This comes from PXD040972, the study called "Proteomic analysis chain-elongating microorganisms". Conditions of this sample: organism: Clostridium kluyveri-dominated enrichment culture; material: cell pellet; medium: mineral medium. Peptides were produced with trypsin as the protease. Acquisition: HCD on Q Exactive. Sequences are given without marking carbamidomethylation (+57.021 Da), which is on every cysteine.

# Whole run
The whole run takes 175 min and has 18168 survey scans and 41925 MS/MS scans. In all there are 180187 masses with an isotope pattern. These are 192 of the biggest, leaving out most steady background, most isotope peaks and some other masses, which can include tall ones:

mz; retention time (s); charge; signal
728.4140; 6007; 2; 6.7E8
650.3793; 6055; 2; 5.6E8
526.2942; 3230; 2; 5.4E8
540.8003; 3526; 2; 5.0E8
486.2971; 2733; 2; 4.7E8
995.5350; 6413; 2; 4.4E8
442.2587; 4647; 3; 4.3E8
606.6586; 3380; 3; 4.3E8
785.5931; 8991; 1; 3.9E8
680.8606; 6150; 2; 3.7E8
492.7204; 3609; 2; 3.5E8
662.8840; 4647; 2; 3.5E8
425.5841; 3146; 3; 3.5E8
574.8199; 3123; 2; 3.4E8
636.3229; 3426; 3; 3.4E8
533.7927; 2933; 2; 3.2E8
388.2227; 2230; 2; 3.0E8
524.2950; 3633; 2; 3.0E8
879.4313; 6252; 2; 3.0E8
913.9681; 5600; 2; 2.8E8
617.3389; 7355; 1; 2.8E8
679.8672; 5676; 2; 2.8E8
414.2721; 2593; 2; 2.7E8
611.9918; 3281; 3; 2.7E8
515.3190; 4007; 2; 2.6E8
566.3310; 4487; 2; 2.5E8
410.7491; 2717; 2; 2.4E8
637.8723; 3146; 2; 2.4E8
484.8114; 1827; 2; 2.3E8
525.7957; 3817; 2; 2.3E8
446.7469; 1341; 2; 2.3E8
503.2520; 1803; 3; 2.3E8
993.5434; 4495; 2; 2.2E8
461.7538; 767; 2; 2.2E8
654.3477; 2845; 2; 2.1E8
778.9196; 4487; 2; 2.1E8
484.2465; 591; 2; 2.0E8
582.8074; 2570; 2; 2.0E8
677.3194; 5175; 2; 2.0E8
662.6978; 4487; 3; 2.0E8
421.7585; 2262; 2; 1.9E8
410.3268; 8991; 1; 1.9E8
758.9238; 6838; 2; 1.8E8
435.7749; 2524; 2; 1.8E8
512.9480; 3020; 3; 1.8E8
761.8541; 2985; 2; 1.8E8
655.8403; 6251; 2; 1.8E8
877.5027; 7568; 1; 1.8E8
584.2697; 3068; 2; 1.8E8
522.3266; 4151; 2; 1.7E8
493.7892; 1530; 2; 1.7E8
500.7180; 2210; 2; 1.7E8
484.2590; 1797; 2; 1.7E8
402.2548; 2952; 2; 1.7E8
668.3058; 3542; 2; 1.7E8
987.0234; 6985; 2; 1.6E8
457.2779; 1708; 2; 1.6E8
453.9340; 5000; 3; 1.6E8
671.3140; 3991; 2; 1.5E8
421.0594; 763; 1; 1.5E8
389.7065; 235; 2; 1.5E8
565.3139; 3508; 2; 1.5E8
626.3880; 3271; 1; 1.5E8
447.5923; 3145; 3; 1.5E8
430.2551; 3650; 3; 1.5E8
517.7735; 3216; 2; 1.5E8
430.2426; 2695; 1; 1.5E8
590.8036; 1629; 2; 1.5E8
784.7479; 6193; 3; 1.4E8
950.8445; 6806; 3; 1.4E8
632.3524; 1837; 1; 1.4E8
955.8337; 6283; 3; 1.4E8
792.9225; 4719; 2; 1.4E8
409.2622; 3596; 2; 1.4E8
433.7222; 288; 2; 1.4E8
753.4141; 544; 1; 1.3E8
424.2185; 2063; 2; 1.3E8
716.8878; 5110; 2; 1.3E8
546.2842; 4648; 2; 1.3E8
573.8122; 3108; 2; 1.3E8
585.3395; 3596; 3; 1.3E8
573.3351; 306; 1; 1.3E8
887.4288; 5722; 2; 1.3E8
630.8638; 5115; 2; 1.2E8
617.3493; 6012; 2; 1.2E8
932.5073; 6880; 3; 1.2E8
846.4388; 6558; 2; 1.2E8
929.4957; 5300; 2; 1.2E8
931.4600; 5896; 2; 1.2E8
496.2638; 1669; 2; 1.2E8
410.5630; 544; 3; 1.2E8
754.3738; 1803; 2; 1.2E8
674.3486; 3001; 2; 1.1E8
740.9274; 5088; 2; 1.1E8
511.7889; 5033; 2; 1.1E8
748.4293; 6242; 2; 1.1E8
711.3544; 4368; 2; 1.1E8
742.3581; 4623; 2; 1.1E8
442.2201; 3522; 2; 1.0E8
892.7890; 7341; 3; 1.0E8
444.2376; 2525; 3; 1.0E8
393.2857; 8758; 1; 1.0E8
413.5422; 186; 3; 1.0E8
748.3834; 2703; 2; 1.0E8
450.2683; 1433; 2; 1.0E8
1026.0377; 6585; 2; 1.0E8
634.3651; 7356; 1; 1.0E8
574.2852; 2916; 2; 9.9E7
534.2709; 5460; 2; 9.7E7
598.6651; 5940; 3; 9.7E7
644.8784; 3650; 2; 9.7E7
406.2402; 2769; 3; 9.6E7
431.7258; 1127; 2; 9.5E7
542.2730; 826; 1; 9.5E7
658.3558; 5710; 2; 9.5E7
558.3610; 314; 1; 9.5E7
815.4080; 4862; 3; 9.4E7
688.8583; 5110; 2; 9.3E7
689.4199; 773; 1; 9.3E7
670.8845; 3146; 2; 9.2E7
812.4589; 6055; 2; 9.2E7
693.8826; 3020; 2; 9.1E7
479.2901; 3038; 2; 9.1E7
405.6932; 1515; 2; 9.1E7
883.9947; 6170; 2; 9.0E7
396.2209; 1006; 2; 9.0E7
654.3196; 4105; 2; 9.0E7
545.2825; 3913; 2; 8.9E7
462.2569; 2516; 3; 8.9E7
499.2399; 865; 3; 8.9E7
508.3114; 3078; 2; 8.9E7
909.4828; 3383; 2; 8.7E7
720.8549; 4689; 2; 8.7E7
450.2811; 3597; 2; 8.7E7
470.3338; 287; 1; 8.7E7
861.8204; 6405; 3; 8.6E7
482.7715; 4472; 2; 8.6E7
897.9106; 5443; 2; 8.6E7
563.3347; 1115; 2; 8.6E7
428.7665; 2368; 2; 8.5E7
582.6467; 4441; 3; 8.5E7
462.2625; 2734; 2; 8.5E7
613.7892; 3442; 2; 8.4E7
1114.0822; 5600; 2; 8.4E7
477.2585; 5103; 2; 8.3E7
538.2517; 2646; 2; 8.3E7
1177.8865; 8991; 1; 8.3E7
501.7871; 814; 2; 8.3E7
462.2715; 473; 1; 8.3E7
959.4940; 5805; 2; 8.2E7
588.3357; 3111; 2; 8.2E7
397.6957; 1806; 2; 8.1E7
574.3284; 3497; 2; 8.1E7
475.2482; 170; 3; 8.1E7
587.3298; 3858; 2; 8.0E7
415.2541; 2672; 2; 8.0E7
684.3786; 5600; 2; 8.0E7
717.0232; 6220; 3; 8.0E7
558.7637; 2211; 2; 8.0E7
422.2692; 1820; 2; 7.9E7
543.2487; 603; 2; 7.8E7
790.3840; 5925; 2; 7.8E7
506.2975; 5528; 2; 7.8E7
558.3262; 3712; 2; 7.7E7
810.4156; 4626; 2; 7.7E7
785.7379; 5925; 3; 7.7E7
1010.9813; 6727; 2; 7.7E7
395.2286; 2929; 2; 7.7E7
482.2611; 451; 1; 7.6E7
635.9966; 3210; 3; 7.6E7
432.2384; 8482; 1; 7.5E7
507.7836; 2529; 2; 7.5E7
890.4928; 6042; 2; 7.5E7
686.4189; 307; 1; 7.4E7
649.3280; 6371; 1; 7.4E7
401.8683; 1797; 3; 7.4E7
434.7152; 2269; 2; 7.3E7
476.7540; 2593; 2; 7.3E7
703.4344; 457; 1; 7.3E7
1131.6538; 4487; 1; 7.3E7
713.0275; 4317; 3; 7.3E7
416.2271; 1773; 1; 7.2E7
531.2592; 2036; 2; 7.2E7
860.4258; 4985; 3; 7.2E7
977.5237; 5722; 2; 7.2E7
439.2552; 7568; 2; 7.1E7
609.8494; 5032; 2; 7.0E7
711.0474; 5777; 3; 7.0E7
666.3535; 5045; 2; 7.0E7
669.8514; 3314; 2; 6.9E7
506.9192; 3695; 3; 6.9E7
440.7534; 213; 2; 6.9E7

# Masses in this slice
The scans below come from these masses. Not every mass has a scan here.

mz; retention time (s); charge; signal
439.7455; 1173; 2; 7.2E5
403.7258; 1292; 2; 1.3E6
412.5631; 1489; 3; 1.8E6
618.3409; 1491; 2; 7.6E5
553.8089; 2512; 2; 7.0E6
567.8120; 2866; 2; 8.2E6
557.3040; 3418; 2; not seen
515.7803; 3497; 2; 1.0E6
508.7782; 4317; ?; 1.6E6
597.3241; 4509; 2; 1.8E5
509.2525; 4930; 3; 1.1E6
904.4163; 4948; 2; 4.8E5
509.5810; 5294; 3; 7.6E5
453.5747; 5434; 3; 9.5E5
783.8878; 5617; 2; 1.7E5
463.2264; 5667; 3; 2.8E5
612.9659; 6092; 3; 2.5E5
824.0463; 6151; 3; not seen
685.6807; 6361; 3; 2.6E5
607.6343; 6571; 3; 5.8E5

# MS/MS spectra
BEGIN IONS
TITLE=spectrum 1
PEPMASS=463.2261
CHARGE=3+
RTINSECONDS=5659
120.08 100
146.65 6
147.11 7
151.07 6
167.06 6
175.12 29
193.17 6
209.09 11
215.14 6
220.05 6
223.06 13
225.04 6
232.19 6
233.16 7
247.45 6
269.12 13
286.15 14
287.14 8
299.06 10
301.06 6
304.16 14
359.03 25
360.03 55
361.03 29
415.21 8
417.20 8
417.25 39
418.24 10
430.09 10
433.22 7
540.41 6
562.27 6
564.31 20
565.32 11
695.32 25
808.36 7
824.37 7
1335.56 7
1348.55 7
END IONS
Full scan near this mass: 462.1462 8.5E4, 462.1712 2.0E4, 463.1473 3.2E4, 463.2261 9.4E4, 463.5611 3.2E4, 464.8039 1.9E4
Best match: ERFFDEFLER [very strong]
Fragment ions: 120.08 = Imm-F, 175.12 = y1, 269.12 = b2-NH3, 286.15 = b2, 287.14 = y2-NH3, 304.16 = y2, 415.21 = b3-H2O, 417.25 = y3, 433.22 = b3, 562.27 = b4-H2O, 564.31 = y4, 695.32 = b5, 824.37 = b6

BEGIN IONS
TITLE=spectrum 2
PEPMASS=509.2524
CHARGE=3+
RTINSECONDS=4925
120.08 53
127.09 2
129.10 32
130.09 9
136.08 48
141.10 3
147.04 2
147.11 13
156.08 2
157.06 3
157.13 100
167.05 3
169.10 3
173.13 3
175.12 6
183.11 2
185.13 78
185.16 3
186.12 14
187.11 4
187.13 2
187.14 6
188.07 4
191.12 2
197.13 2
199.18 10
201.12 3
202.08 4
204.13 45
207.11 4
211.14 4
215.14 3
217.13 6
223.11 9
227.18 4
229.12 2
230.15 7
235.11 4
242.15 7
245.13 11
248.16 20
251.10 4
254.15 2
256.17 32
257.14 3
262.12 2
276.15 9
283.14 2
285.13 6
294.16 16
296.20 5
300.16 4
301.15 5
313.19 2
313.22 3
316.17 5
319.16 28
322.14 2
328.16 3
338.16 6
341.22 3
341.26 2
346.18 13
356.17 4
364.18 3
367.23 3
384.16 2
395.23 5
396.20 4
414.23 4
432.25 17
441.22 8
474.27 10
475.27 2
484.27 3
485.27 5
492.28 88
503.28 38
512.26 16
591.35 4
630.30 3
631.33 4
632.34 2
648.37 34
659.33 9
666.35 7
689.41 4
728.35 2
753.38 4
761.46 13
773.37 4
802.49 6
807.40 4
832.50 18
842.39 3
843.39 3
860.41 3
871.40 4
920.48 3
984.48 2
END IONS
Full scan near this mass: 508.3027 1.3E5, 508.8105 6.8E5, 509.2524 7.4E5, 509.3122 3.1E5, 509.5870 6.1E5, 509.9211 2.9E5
Best match: GVHFAFNSYALDGK [very strong]
Fragment ions: 120.08 = Imm-F, 129.10 = a2, 130.09 = y1-NH3, 136.08 = Imm-Y, 147.11 = y1, 187.11 = y2-NH3, 204.13 = y2, 276.15 = b3-H2O, 294.16 = b3, 300.16 = int. ALD, 301.15 = y3-H2O, 319.16 = y3, 322.14 = int. SYA, 356.17 = int. HFA, 414.23 = y4-H2O, 432.25 = y4, 441.22 = b4, 484.27 = a5, 485.27 = y5-H2O, 503.28 = y5, 512.26 = b5, 659.33 = b6, 666.35 = y6, 753.38 = y7, 773.37 = b7, 842.39 = b8-H2O, 843.39 = b8-H2O iso1, 860.41 = b8

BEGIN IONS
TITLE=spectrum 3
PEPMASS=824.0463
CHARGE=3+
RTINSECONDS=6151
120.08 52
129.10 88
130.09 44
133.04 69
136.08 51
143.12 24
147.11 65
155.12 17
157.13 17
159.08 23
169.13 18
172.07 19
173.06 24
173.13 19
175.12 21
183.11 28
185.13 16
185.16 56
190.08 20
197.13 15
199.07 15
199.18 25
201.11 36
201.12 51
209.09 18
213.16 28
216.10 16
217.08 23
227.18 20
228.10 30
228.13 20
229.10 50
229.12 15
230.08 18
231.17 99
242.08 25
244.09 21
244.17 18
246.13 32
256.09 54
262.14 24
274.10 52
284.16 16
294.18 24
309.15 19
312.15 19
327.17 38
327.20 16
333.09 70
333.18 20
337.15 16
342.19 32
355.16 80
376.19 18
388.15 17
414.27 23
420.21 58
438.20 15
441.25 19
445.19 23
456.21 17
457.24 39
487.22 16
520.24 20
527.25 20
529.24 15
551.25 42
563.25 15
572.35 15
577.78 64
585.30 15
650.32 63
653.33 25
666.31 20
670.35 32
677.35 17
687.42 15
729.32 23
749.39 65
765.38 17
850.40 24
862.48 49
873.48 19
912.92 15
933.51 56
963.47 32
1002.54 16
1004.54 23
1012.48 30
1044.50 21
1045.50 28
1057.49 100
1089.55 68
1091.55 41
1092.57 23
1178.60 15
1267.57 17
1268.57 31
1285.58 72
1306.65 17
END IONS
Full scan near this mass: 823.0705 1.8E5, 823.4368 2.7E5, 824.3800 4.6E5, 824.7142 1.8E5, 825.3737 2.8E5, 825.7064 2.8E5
Best match: GDCIVTTEVGQHQMWAAQYFK isolated at M+1 [weak]; else GDCIVTTEVGQHQ(+0.98)MWAAQYFK [very weak]; else GDCIVTTEVGQ(+0.98)HQMWAAQYFK [very weak]
Deamidation and a 13C precursor both add about 1 Da.
Fragment ions (best match): 120.08 = Imm-F, 129.10 = y1-H2O, 130.09 = y1-NH3, 133.04 = Imm-C(cam), 136.08 = Imm-Y, 147.11 = y1, 173.06 = b2, 294.18 = y2, 333.09 = b3, 457.24 = y3, 585.30 = y4, 729.32 = b7-H2O, 1044.50 = y8, 1045.50 = y8 iso1

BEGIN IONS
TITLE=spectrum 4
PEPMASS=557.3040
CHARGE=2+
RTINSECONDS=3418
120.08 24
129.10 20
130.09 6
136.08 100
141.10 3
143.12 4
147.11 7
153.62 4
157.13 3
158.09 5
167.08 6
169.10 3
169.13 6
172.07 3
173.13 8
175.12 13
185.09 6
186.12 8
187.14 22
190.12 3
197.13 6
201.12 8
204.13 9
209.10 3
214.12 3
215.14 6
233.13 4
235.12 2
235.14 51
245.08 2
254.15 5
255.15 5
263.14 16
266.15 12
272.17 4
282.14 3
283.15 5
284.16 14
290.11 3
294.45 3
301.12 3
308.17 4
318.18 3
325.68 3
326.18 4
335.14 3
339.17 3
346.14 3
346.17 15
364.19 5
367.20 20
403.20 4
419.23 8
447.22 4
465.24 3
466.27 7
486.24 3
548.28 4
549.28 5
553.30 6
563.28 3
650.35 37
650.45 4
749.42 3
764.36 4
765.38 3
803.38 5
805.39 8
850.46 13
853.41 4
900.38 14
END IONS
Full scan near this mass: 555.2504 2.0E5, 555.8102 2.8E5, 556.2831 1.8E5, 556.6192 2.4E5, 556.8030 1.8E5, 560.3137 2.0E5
Best match: YVTVPSVYGK isolated at M+1 [very strong]
Fragment ions: 129.10 = y1-H2O, 130.09 = y1-NH3, 136.08 = Imm-Y, 147.11 = y1, 167.08 = int. PS-H2O, 169.13 = int. VP-CO, 173.13 = int. VT-CO, 185.09 = int. PS, 186.12 = y2-H2O, 197.13 = int. VP, 201.12 = int. VT, 204.13 = y2, 235.14 = a2, 263.14 = b2, 266.15 = int. VPS-H2O, 284.16 = int. VPS, 325.68 = y6++, 326.18 = y6++ iso1, 346.17 = b3-H2O, 364.19 = b3, 367.20 = y3, 447.22 = int. PSVY, 466.27 = y4, 553.30 = y5, 650.35 = y6, 749.42 = y7, 850.46 = y8

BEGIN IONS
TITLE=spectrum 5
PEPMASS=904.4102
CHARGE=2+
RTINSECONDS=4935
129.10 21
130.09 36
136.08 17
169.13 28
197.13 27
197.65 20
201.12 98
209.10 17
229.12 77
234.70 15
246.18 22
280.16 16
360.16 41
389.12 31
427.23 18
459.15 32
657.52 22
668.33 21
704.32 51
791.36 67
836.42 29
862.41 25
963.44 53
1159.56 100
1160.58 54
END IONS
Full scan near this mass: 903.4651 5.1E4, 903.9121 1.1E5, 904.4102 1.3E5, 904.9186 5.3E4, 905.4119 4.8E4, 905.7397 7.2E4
Best match: no confident match

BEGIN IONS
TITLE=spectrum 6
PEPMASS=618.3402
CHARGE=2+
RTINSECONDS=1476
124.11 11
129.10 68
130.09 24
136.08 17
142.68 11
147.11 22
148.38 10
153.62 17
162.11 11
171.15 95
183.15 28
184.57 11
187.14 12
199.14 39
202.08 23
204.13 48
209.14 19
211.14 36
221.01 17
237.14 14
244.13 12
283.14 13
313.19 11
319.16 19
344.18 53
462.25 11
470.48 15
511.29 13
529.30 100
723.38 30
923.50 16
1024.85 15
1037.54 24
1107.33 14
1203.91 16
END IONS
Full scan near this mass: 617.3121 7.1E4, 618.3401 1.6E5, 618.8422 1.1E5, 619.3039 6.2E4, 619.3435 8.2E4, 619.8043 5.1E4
Best match: VVNSLGHPIDGK [very strong]
Fragment ions: 129.10 = y1-H2O, 130.09 = y1-NH3, 147.11 = y1, 171.15 = a2, 183.15 = int. PI-CO, 199.14 = b2, 202.08 = int. NS, 204.13 = y2, 211.14 = int. PI, 313.19 = b3, 319.16 = y3, 462.25 = y9++, 511.29 = y5-H2O, 529.30 = y5, 723.38 = y7, 923.50 = y9, 1037.54 = y10

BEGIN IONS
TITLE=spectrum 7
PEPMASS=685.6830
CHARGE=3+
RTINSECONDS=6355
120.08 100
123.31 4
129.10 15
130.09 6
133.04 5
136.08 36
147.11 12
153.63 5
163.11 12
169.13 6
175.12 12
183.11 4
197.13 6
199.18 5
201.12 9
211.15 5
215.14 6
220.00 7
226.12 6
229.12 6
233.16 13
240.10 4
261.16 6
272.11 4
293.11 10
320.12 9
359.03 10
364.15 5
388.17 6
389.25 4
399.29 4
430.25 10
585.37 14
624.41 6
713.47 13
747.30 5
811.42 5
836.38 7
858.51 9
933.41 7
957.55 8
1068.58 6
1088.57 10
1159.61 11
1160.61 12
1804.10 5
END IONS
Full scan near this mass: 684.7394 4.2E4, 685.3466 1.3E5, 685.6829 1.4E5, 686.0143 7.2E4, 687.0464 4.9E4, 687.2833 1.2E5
Best match: GDFIGIYEAMEDKPVTIR isolated at M+1 [very strong]
Fragment ions: 120.08 = Imm-F, 136.08 = Imm-Y, 169.13 = int. PV-CO, 175.12 = y1, 183.11 = int. VT-H2O, 197.13 = int. PV, 201.12 = int. VT, 215.14 = int. TI, 233.16 = int. FI-CO, 261.16 = int. FI, 293.11 = int. YE, 320.12 = b3, 389.25 = y3, 585.37 = y5, 713.47 = y6, 811.42 = y14++, 957.55 = y8, 1088.57 = y9, 1159.61 = y10, 1160.61 = y10 iso1

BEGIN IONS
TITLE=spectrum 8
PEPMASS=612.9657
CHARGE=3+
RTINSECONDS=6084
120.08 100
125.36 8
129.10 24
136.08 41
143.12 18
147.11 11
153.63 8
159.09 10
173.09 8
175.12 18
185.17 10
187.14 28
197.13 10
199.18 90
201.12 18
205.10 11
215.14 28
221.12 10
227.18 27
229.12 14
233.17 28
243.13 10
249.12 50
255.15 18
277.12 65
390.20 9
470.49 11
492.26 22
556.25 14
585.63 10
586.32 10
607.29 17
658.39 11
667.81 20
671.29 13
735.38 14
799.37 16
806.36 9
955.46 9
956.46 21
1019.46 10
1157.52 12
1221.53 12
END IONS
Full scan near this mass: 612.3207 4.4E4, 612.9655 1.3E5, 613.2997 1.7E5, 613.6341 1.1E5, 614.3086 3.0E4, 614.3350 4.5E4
Best match: LLFELSDGYKDFM(+15.99)SR [very strong]
Fragment ions: 120.08 = Imm-F, 136.08 = Imm-Y, 175.12 = y1, 199.18 = a2, 201.12 = int. LS, 205.10 = y3++, 215.14 = int. EL-CO, 227.18 = b2, 243.13 = int. EL, 249.12 = int. FE-CO, 277.12 = int. FE, 390.20 = int. LFE, 492.26 = y4-CH4SO, 556.25 = y4, 607.29 = parent-NH3+++, 667.81 = y11++, 671.29 = y5, 735.38 = y6-CH4SO, 799.37 = y6, 955.46 = y8-CH4SO, 1019.46 = y8, 1157.52 = y10-CH4SO, 1221.53 = y10

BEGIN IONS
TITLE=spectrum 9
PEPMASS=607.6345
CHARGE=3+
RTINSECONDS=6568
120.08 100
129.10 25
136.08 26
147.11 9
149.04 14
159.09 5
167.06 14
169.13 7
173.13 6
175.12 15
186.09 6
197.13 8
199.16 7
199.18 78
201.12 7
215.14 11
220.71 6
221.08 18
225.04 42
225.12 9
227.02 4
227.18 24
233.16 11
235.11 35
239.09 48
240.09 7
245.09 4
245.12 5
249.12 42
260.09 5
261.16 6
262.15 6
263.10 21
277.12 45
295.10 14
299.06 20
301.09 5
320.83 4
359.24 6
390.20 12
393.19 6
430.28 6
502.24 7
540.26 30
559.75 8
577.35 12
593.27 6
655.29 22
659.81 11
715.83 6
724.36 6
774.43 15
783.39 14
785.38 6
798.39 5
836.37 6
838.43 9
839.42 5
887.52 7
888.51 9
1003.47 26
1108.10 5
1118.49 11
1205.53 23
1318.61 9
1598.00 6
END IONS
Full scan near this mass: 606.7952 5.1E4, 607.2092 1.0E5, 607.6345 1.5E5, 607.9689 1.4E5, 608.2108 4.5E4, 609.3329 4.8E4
Compared with scan 8, this peptide measures about 15.99 Da lighter. The peaks in common include scan 8's b2 and y1. Shifted by that mass: scan 8's y4 to 540.26, y5 to 655.29, y6 to 783.39, y8 to 1003.47, y10 to 1205.53.
Best match: LLFELSDGYKDFMSR [very strong]
Fragment ions: 120.08 = Imm-F, 136.08 = Imm-Y, 173.13 = int. LS-CO, 175.12 = y1, 199.18 = a2, 201.12 = int. LS, 227.18 = b2, 233.16 = int. LF-CO, 235.11 = int. DF-CO, 245.12 = y2-NH3, 249.12 = int. FE-CO, 260.09 = int. SDG, 261.16 = int. LF, 262.15 = y2, 263.10 = int. DF, 277.12 = int. FE, 390.20 = int. LFE, 393.19 = y3, 502.24 = y8++, 540.26 = y4, 559.75 = y9++, 655.29 = y5, 659.81 = y11++, 715.83 = y12-NH3++, 783.39 = y6, 1003.47 = y8, 1118.49 = y9, 1205.53 = y10, 1318.61 = y11

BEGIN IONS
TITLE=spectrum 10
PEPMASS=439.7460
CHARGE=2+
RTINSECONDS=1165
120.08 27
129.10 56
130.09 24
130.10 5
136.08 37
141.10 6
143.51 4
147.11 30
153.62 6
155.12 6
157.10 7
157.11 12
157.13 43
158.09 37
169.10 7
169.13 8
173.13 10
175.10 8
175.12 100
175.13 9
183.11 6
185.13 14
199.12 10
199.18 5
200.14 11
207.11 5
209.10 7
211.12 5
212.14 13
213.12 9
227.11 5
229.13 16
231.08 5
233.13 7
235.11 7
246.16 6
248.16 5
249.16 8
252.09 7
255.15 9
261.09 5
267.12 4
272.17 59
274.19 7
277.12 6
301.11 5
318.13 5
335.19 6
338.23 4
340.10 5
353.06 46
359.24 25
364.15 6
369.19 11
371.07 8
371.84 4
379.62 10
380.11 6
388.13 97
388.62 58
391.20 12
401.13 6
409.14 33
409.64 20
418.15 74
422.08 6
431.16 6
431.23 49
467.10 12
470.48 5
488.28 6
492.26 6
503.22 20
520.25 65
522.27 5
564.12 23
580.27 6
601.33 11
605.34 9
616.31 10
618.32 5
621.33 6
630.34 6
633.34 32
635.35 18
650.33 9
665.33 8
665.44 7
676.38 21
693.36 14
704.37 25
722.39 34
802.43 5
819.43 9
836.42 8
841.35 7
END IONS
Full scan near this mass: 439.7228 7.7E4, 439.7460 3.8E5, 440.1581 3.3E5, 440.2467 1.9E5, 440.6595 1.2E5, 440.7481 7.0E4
Best match: RSFEIAR [very strong]
Fragment ions: 120.08 = Imm-F, 157.11 = y1-H2O, 158.09 = y1-NH3, 175.12 = y1, 227.11 = b2-NH3, 229.13 = y2-NH3, 246.16 = y2, 359.24 = y3, 364.15 = int. SFE, 391.20 = b3, 431.23 = parent-NH3++, 488.28 = y4, 492.26 = a4, 503.22 = b4-NH3, 520.25 = b4, 605.34 = a5, 616.31 = b5-NH3, 618.32 = y5-NH3, 633.34 = b5, 635.35 = y5, 676.38 = a6, 704.37 = b6, 722.39 = y6

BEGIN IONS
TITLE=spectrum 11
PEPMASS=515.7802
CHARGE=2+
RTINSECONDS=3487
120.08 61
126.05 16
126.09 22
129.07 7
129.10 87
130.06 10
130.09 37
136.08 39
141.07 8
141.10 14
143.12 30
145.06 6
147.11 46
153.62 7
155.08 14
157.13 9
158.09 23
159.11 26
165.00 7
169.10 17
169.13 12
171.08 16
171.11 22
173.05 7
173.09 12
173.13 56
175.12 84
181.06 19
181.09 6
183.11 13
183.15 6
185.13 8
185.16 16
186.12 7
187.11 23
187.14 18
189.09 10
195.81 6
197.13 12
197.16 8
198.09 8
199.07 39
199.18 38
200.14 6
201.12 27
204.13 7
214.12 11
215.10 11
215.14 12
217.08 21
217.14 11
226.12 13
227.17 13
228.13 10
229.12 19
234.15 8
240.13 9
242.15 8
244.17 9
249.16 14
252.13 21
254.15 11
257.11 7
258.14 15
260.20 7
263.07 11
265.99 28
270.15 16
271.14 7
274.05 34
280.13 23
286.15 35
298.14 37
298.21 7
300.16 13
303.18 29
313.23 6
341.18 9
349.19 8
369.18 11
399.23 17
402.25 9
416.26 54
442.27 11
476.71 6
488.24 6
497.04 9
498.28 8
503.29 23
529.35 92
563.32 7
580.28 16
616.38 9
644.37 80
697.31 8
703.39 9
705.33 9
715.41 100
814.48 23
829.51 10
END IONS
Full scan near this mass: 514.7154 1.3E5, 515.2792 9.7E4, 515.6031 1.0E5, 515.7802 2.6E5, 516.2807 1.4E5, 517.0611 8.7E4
Best match: ESVADIIQR [very strong]
Fragment ions: 158.09 = y1-NH3, 175.12 = y1, 189.09 = a2, 199.07 = b2-H2O, 217.08 = b2, 240.13 = int. SVA-H2O, 258.14 = int. SVA, 286.15 = y2-NH3, 298.14 = b3-H2O, 300.16 = int. ADI, 303.18 = y2, 369.18 = b4-H2O, 399.23 = y3-NH3, 416.26 = y3, 529.35 = y4, 644.37 = y5, 715.41 = y6, 814.48 = y7

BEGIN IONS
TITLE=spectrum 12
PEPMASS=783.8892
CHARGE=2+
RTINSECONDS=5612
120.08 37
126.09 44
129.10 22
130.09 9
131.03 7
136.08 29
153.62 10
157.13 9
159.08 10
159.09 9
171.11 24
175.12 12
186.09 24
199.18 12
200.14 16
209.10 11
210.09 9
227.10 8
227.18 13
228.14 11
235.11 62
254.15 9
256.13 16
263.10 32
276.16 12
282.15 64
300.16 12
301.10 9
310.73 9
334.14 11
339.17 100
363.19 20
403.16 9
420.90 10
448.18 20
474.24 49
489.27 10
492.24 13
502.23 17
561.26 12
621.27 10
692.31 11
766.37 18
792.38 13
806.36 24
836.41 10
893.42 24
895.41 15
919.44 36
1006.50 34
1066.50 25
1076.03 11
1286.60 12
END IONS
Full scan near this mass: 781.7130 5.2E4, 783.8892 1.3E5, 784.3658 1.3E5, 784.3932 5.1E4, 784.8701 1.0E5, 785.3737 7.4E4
Best match: DFANILTSSENVEK [very strong]
Fragment ions: 120.08 = Imm-F, 129.10 = y1-H2O, 130.09 = y1-NH3, 235.11 = a2, 263.10 = b2, 276.16 = y2, 334.14 = b3, 448.18 = b4, 489.27 = y4, 561.26 = b5, 792.38 = y7, 893.42 = y8, 1006.50 = y9

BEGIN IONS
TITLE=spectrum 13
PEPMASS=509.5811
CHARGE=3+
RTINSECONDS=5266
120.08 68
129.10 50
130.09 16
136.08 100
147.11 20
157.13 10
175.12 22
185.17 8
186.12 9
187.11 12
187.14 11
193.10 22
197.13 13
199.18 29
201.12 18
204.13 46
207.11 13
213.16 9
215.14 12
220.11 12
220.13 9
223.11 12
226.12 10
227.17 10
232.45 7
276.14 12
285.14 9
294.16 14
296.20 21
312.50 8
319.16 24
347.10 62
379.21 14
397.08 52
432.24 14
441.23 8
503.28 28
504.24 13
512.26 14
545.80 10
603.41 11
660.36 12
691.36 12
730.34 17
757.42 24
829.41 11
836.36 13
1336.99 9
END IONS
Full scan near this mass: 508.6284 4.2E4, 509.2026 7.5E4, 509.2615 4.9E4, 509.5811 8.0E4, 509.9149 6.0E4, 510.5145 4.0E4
Compared with scan 2, the neutral mass is about 0.99 Da heavier. Shared peaks include that scan's b3, b4, b5, y1, y2, y3, y4 and y5.
Best match: GVHFAFN(+0.98)SYALDGK [strong]
Fragment ions: 120.08 = Imm-F, 129.10 = a2, 130.09 = y1-NH3, 136.08 = Imm-Y, 147.11 = y1, 186.12 = y2-H2O, 187.11 = y2-NH3, 204.13 = y2, 276.14 = b3-H2O, 285.14 = int. HF, 294.16 = b3, 319.16 = y3, 432.24 = y4, 441.23 = b4, 503.28 = y5, 512.26 = b5

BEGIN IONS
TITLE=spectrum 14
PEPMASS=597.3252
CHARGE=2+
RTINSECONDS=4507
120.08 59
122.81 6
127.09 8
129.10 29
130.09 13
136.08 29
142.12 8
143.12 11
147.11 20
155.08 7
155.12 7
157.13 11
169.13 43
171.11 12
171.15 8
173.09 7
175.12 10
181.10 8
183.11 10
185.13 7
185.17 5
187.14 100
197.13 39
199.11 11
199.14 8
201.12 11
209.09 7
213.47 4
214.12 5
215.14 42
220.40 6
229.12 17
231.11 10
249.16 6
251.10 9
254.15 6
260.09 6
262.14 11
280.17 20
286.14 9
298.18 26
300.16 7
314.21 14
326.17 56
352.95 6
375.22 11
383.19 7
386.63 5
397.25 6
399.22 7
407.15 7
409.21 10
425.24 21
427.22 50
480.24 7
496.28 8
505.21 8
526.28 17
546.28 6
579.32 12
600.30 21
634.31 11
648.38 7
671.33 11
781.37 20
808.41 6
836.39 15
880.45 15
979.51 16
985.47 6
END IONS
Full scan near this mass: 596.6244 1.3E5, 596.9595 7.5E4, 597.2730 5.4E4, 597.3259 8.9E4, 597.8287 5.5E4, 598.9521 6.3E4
Best match: TIVVFSGDLDK [very strong]
Fragment ions: 120.08 = Imm-F, 129.10 = y1-H2O, 130.09 = y1-NH3, 147.11 = y1, 187.14 = a2, 197.13 = b2-H2O, 215.14 = b2, 260.09 = int. SGD, 262.14 = y2, 286.14 = int. GDL, 314.21 = b3, 375.22 = y3, 634.31 = y6, 781.37 = y7, 880.45 = y8, 979.51 = y9

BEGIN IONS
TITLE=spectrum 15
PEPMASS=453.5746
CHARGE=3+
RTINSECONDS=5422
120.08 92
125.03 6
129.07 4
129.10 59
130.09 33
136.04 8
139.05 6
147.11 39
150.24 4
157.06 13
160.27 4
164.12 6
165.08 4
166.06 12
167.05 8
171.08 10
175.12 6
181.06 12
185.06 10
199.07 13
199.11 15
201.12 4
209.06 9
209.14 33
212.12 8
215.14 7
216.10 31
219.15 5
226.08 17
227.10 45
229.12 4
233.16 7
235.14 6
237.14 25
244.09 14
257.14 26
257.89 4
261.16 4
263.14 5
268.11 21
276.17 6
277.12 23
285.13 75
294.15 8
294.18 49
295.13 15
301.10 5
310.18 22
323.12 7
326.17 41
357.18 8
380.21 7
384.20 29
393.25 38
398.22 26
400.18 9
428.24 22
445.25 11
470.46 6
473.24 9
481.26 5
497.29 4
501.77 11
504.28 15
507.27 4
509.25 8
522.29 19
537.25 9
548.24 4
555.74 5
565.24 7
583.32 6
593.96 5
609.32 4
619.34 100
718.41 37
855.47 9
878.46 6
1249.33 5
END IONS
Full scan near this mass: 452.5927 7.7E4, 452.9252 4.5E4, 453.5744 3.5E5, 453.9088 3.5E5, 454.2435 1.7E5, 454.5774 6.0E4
Best match: NEIFHVPEVFK [very strong]
Fragment ions: 120.08 = Imm-F, 129.10 = y1-H2O, 130.09 = y1-NH3, 147.11 = y1, 199.11 = int. PE-CO, 201.12 = int. EV-CO, 209.14 = int. HV-CO, 216.10 = a2, 226.08 = b2-H2O, 227.10 = int. PE, 229.12 = int. EV, 233.16 = int. IF-CO, 237.14 = int. HV, 244.09 = b2, 257.14 = int. FH-CO, 261.16 = int. IF, 276.17 = y2-H2O, 285.13 = int. FH, 294.18 = y2, 310.18 = y5++, 326.17 = int. VPE, 357.18 = b3, 384.20 = int. FHV, 393.25 = y3, 398.22 = int. IFH, 428.24 = y7++, 473.24 = int. PEVF, 481.26 = int. FHVP, 497.29 = int. IFHV, 501.77 = y8++, 504.28 = y4-H2O, 522.29 = y4, 619.34 = y5, 718.41 = y6, 855.47 = y7

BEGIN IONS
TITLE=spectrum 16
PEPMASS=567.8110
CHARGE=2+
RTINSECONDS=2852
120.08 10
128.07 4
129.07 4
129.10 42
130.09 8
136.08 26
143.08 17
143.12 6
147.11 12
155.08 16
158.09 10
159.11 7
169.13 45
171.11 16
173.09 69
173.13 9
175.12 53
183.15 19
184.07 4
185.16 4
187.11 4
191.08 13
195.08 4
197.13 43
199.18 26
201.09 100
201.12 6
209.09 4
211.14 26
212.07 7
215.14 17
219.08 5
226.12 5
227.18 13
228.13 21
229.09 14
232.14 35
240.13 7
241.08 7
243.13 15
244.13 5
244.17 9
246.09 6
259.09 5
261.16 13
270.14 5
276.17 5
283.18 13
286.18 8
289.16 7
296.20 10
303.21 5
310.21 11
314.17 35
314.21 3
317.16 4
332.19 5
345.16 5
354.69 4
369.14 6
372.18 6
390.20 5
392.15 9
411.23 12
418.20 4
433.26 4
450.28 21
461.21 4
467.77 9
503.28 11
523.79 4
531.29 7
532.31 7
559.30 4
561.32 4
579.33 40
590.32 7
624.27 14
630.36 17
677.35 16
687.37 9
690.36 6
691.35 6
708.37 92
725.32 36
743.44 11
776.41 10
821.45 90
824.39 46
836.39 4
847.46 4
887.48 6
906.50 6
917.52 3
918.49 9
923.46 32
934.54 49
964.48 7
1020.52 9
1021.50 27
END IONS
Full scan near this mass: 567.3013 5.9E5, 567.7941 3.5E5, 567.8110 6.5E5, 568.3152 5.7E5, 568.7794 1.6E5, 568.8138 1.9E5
Best match: AEIIEEFKR [very strong]
Fragment ions: 120.08 = Imm-F, 158.09 = y1-NH3, 173.09 = a2, 175.12 = y1, 199.18 = int. II-CO, 201.09 = b2, 215.14 = int. EI-CO, 227.18 = int. II, 241.08 = int. EE-H2O, 243.13 = int. EI, 259.09 = int. EE, 276.17 = int. FK, 286.18 = a3, 303.21 = y2, 314.17 = b3, 354.69 = y5++, 411.23 = y6++, 433.26 = y3-NH3, 450.28 = y3, 467.77 = y7++, 559.30 = parent-NH3++, 561.32 = y4-H2O, 579.33 = y4, 690.36 = y5-H2O, 708.37 = y5, 821.45 = y6, 934.54 = y7
Probable co-eluting peptide: LPVVTYNDGR (2+, m/z 567.30): 211.14 = b2, 232.14 = y2, 310.21 = b3, 461.21 = y4, 624.27 = y5, 725.32 = y6, 824.39 = y7, 923.46 = y8, 1020.52 = y9

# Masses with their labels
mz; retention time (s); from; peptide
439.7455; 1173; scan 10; RSFEIAR
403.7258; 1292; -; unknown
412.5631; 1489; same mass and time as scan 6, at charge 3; VVNSLGHPIDGK
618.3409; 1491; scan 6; VVNSLGHPIDGK
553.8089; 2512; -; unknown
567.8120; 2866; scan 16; AEIIEEFKR
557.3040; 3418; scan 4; YVTVPSVYGK isolated at M+1
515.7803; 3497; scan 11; ESVADIIQR
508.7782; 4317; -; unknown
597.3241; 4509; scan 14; TIVVFSGDLDK
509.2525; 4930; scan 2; GVHFAFNSYALDGK
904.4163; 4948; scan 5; unknown
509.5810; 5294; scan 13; GVHFAFN(+0.98)SYALDGK
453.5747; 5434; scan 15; NEIFHVPEVFK
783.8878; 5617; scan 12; DFANILTSSENVEK
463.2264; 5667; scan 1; ERFFDEFLER
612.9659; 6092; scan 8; LLFELSDGYKDFM(+15.99)SR
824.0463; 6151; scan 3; GDCIVTTEVGQHQMWAAQYFK isolated at M+1 (uncertain)
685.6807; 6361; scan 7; GDFIGIYEAMEDKPVTIR isolated at M+1
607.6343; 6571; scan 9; LLFELSDGYKDFMSR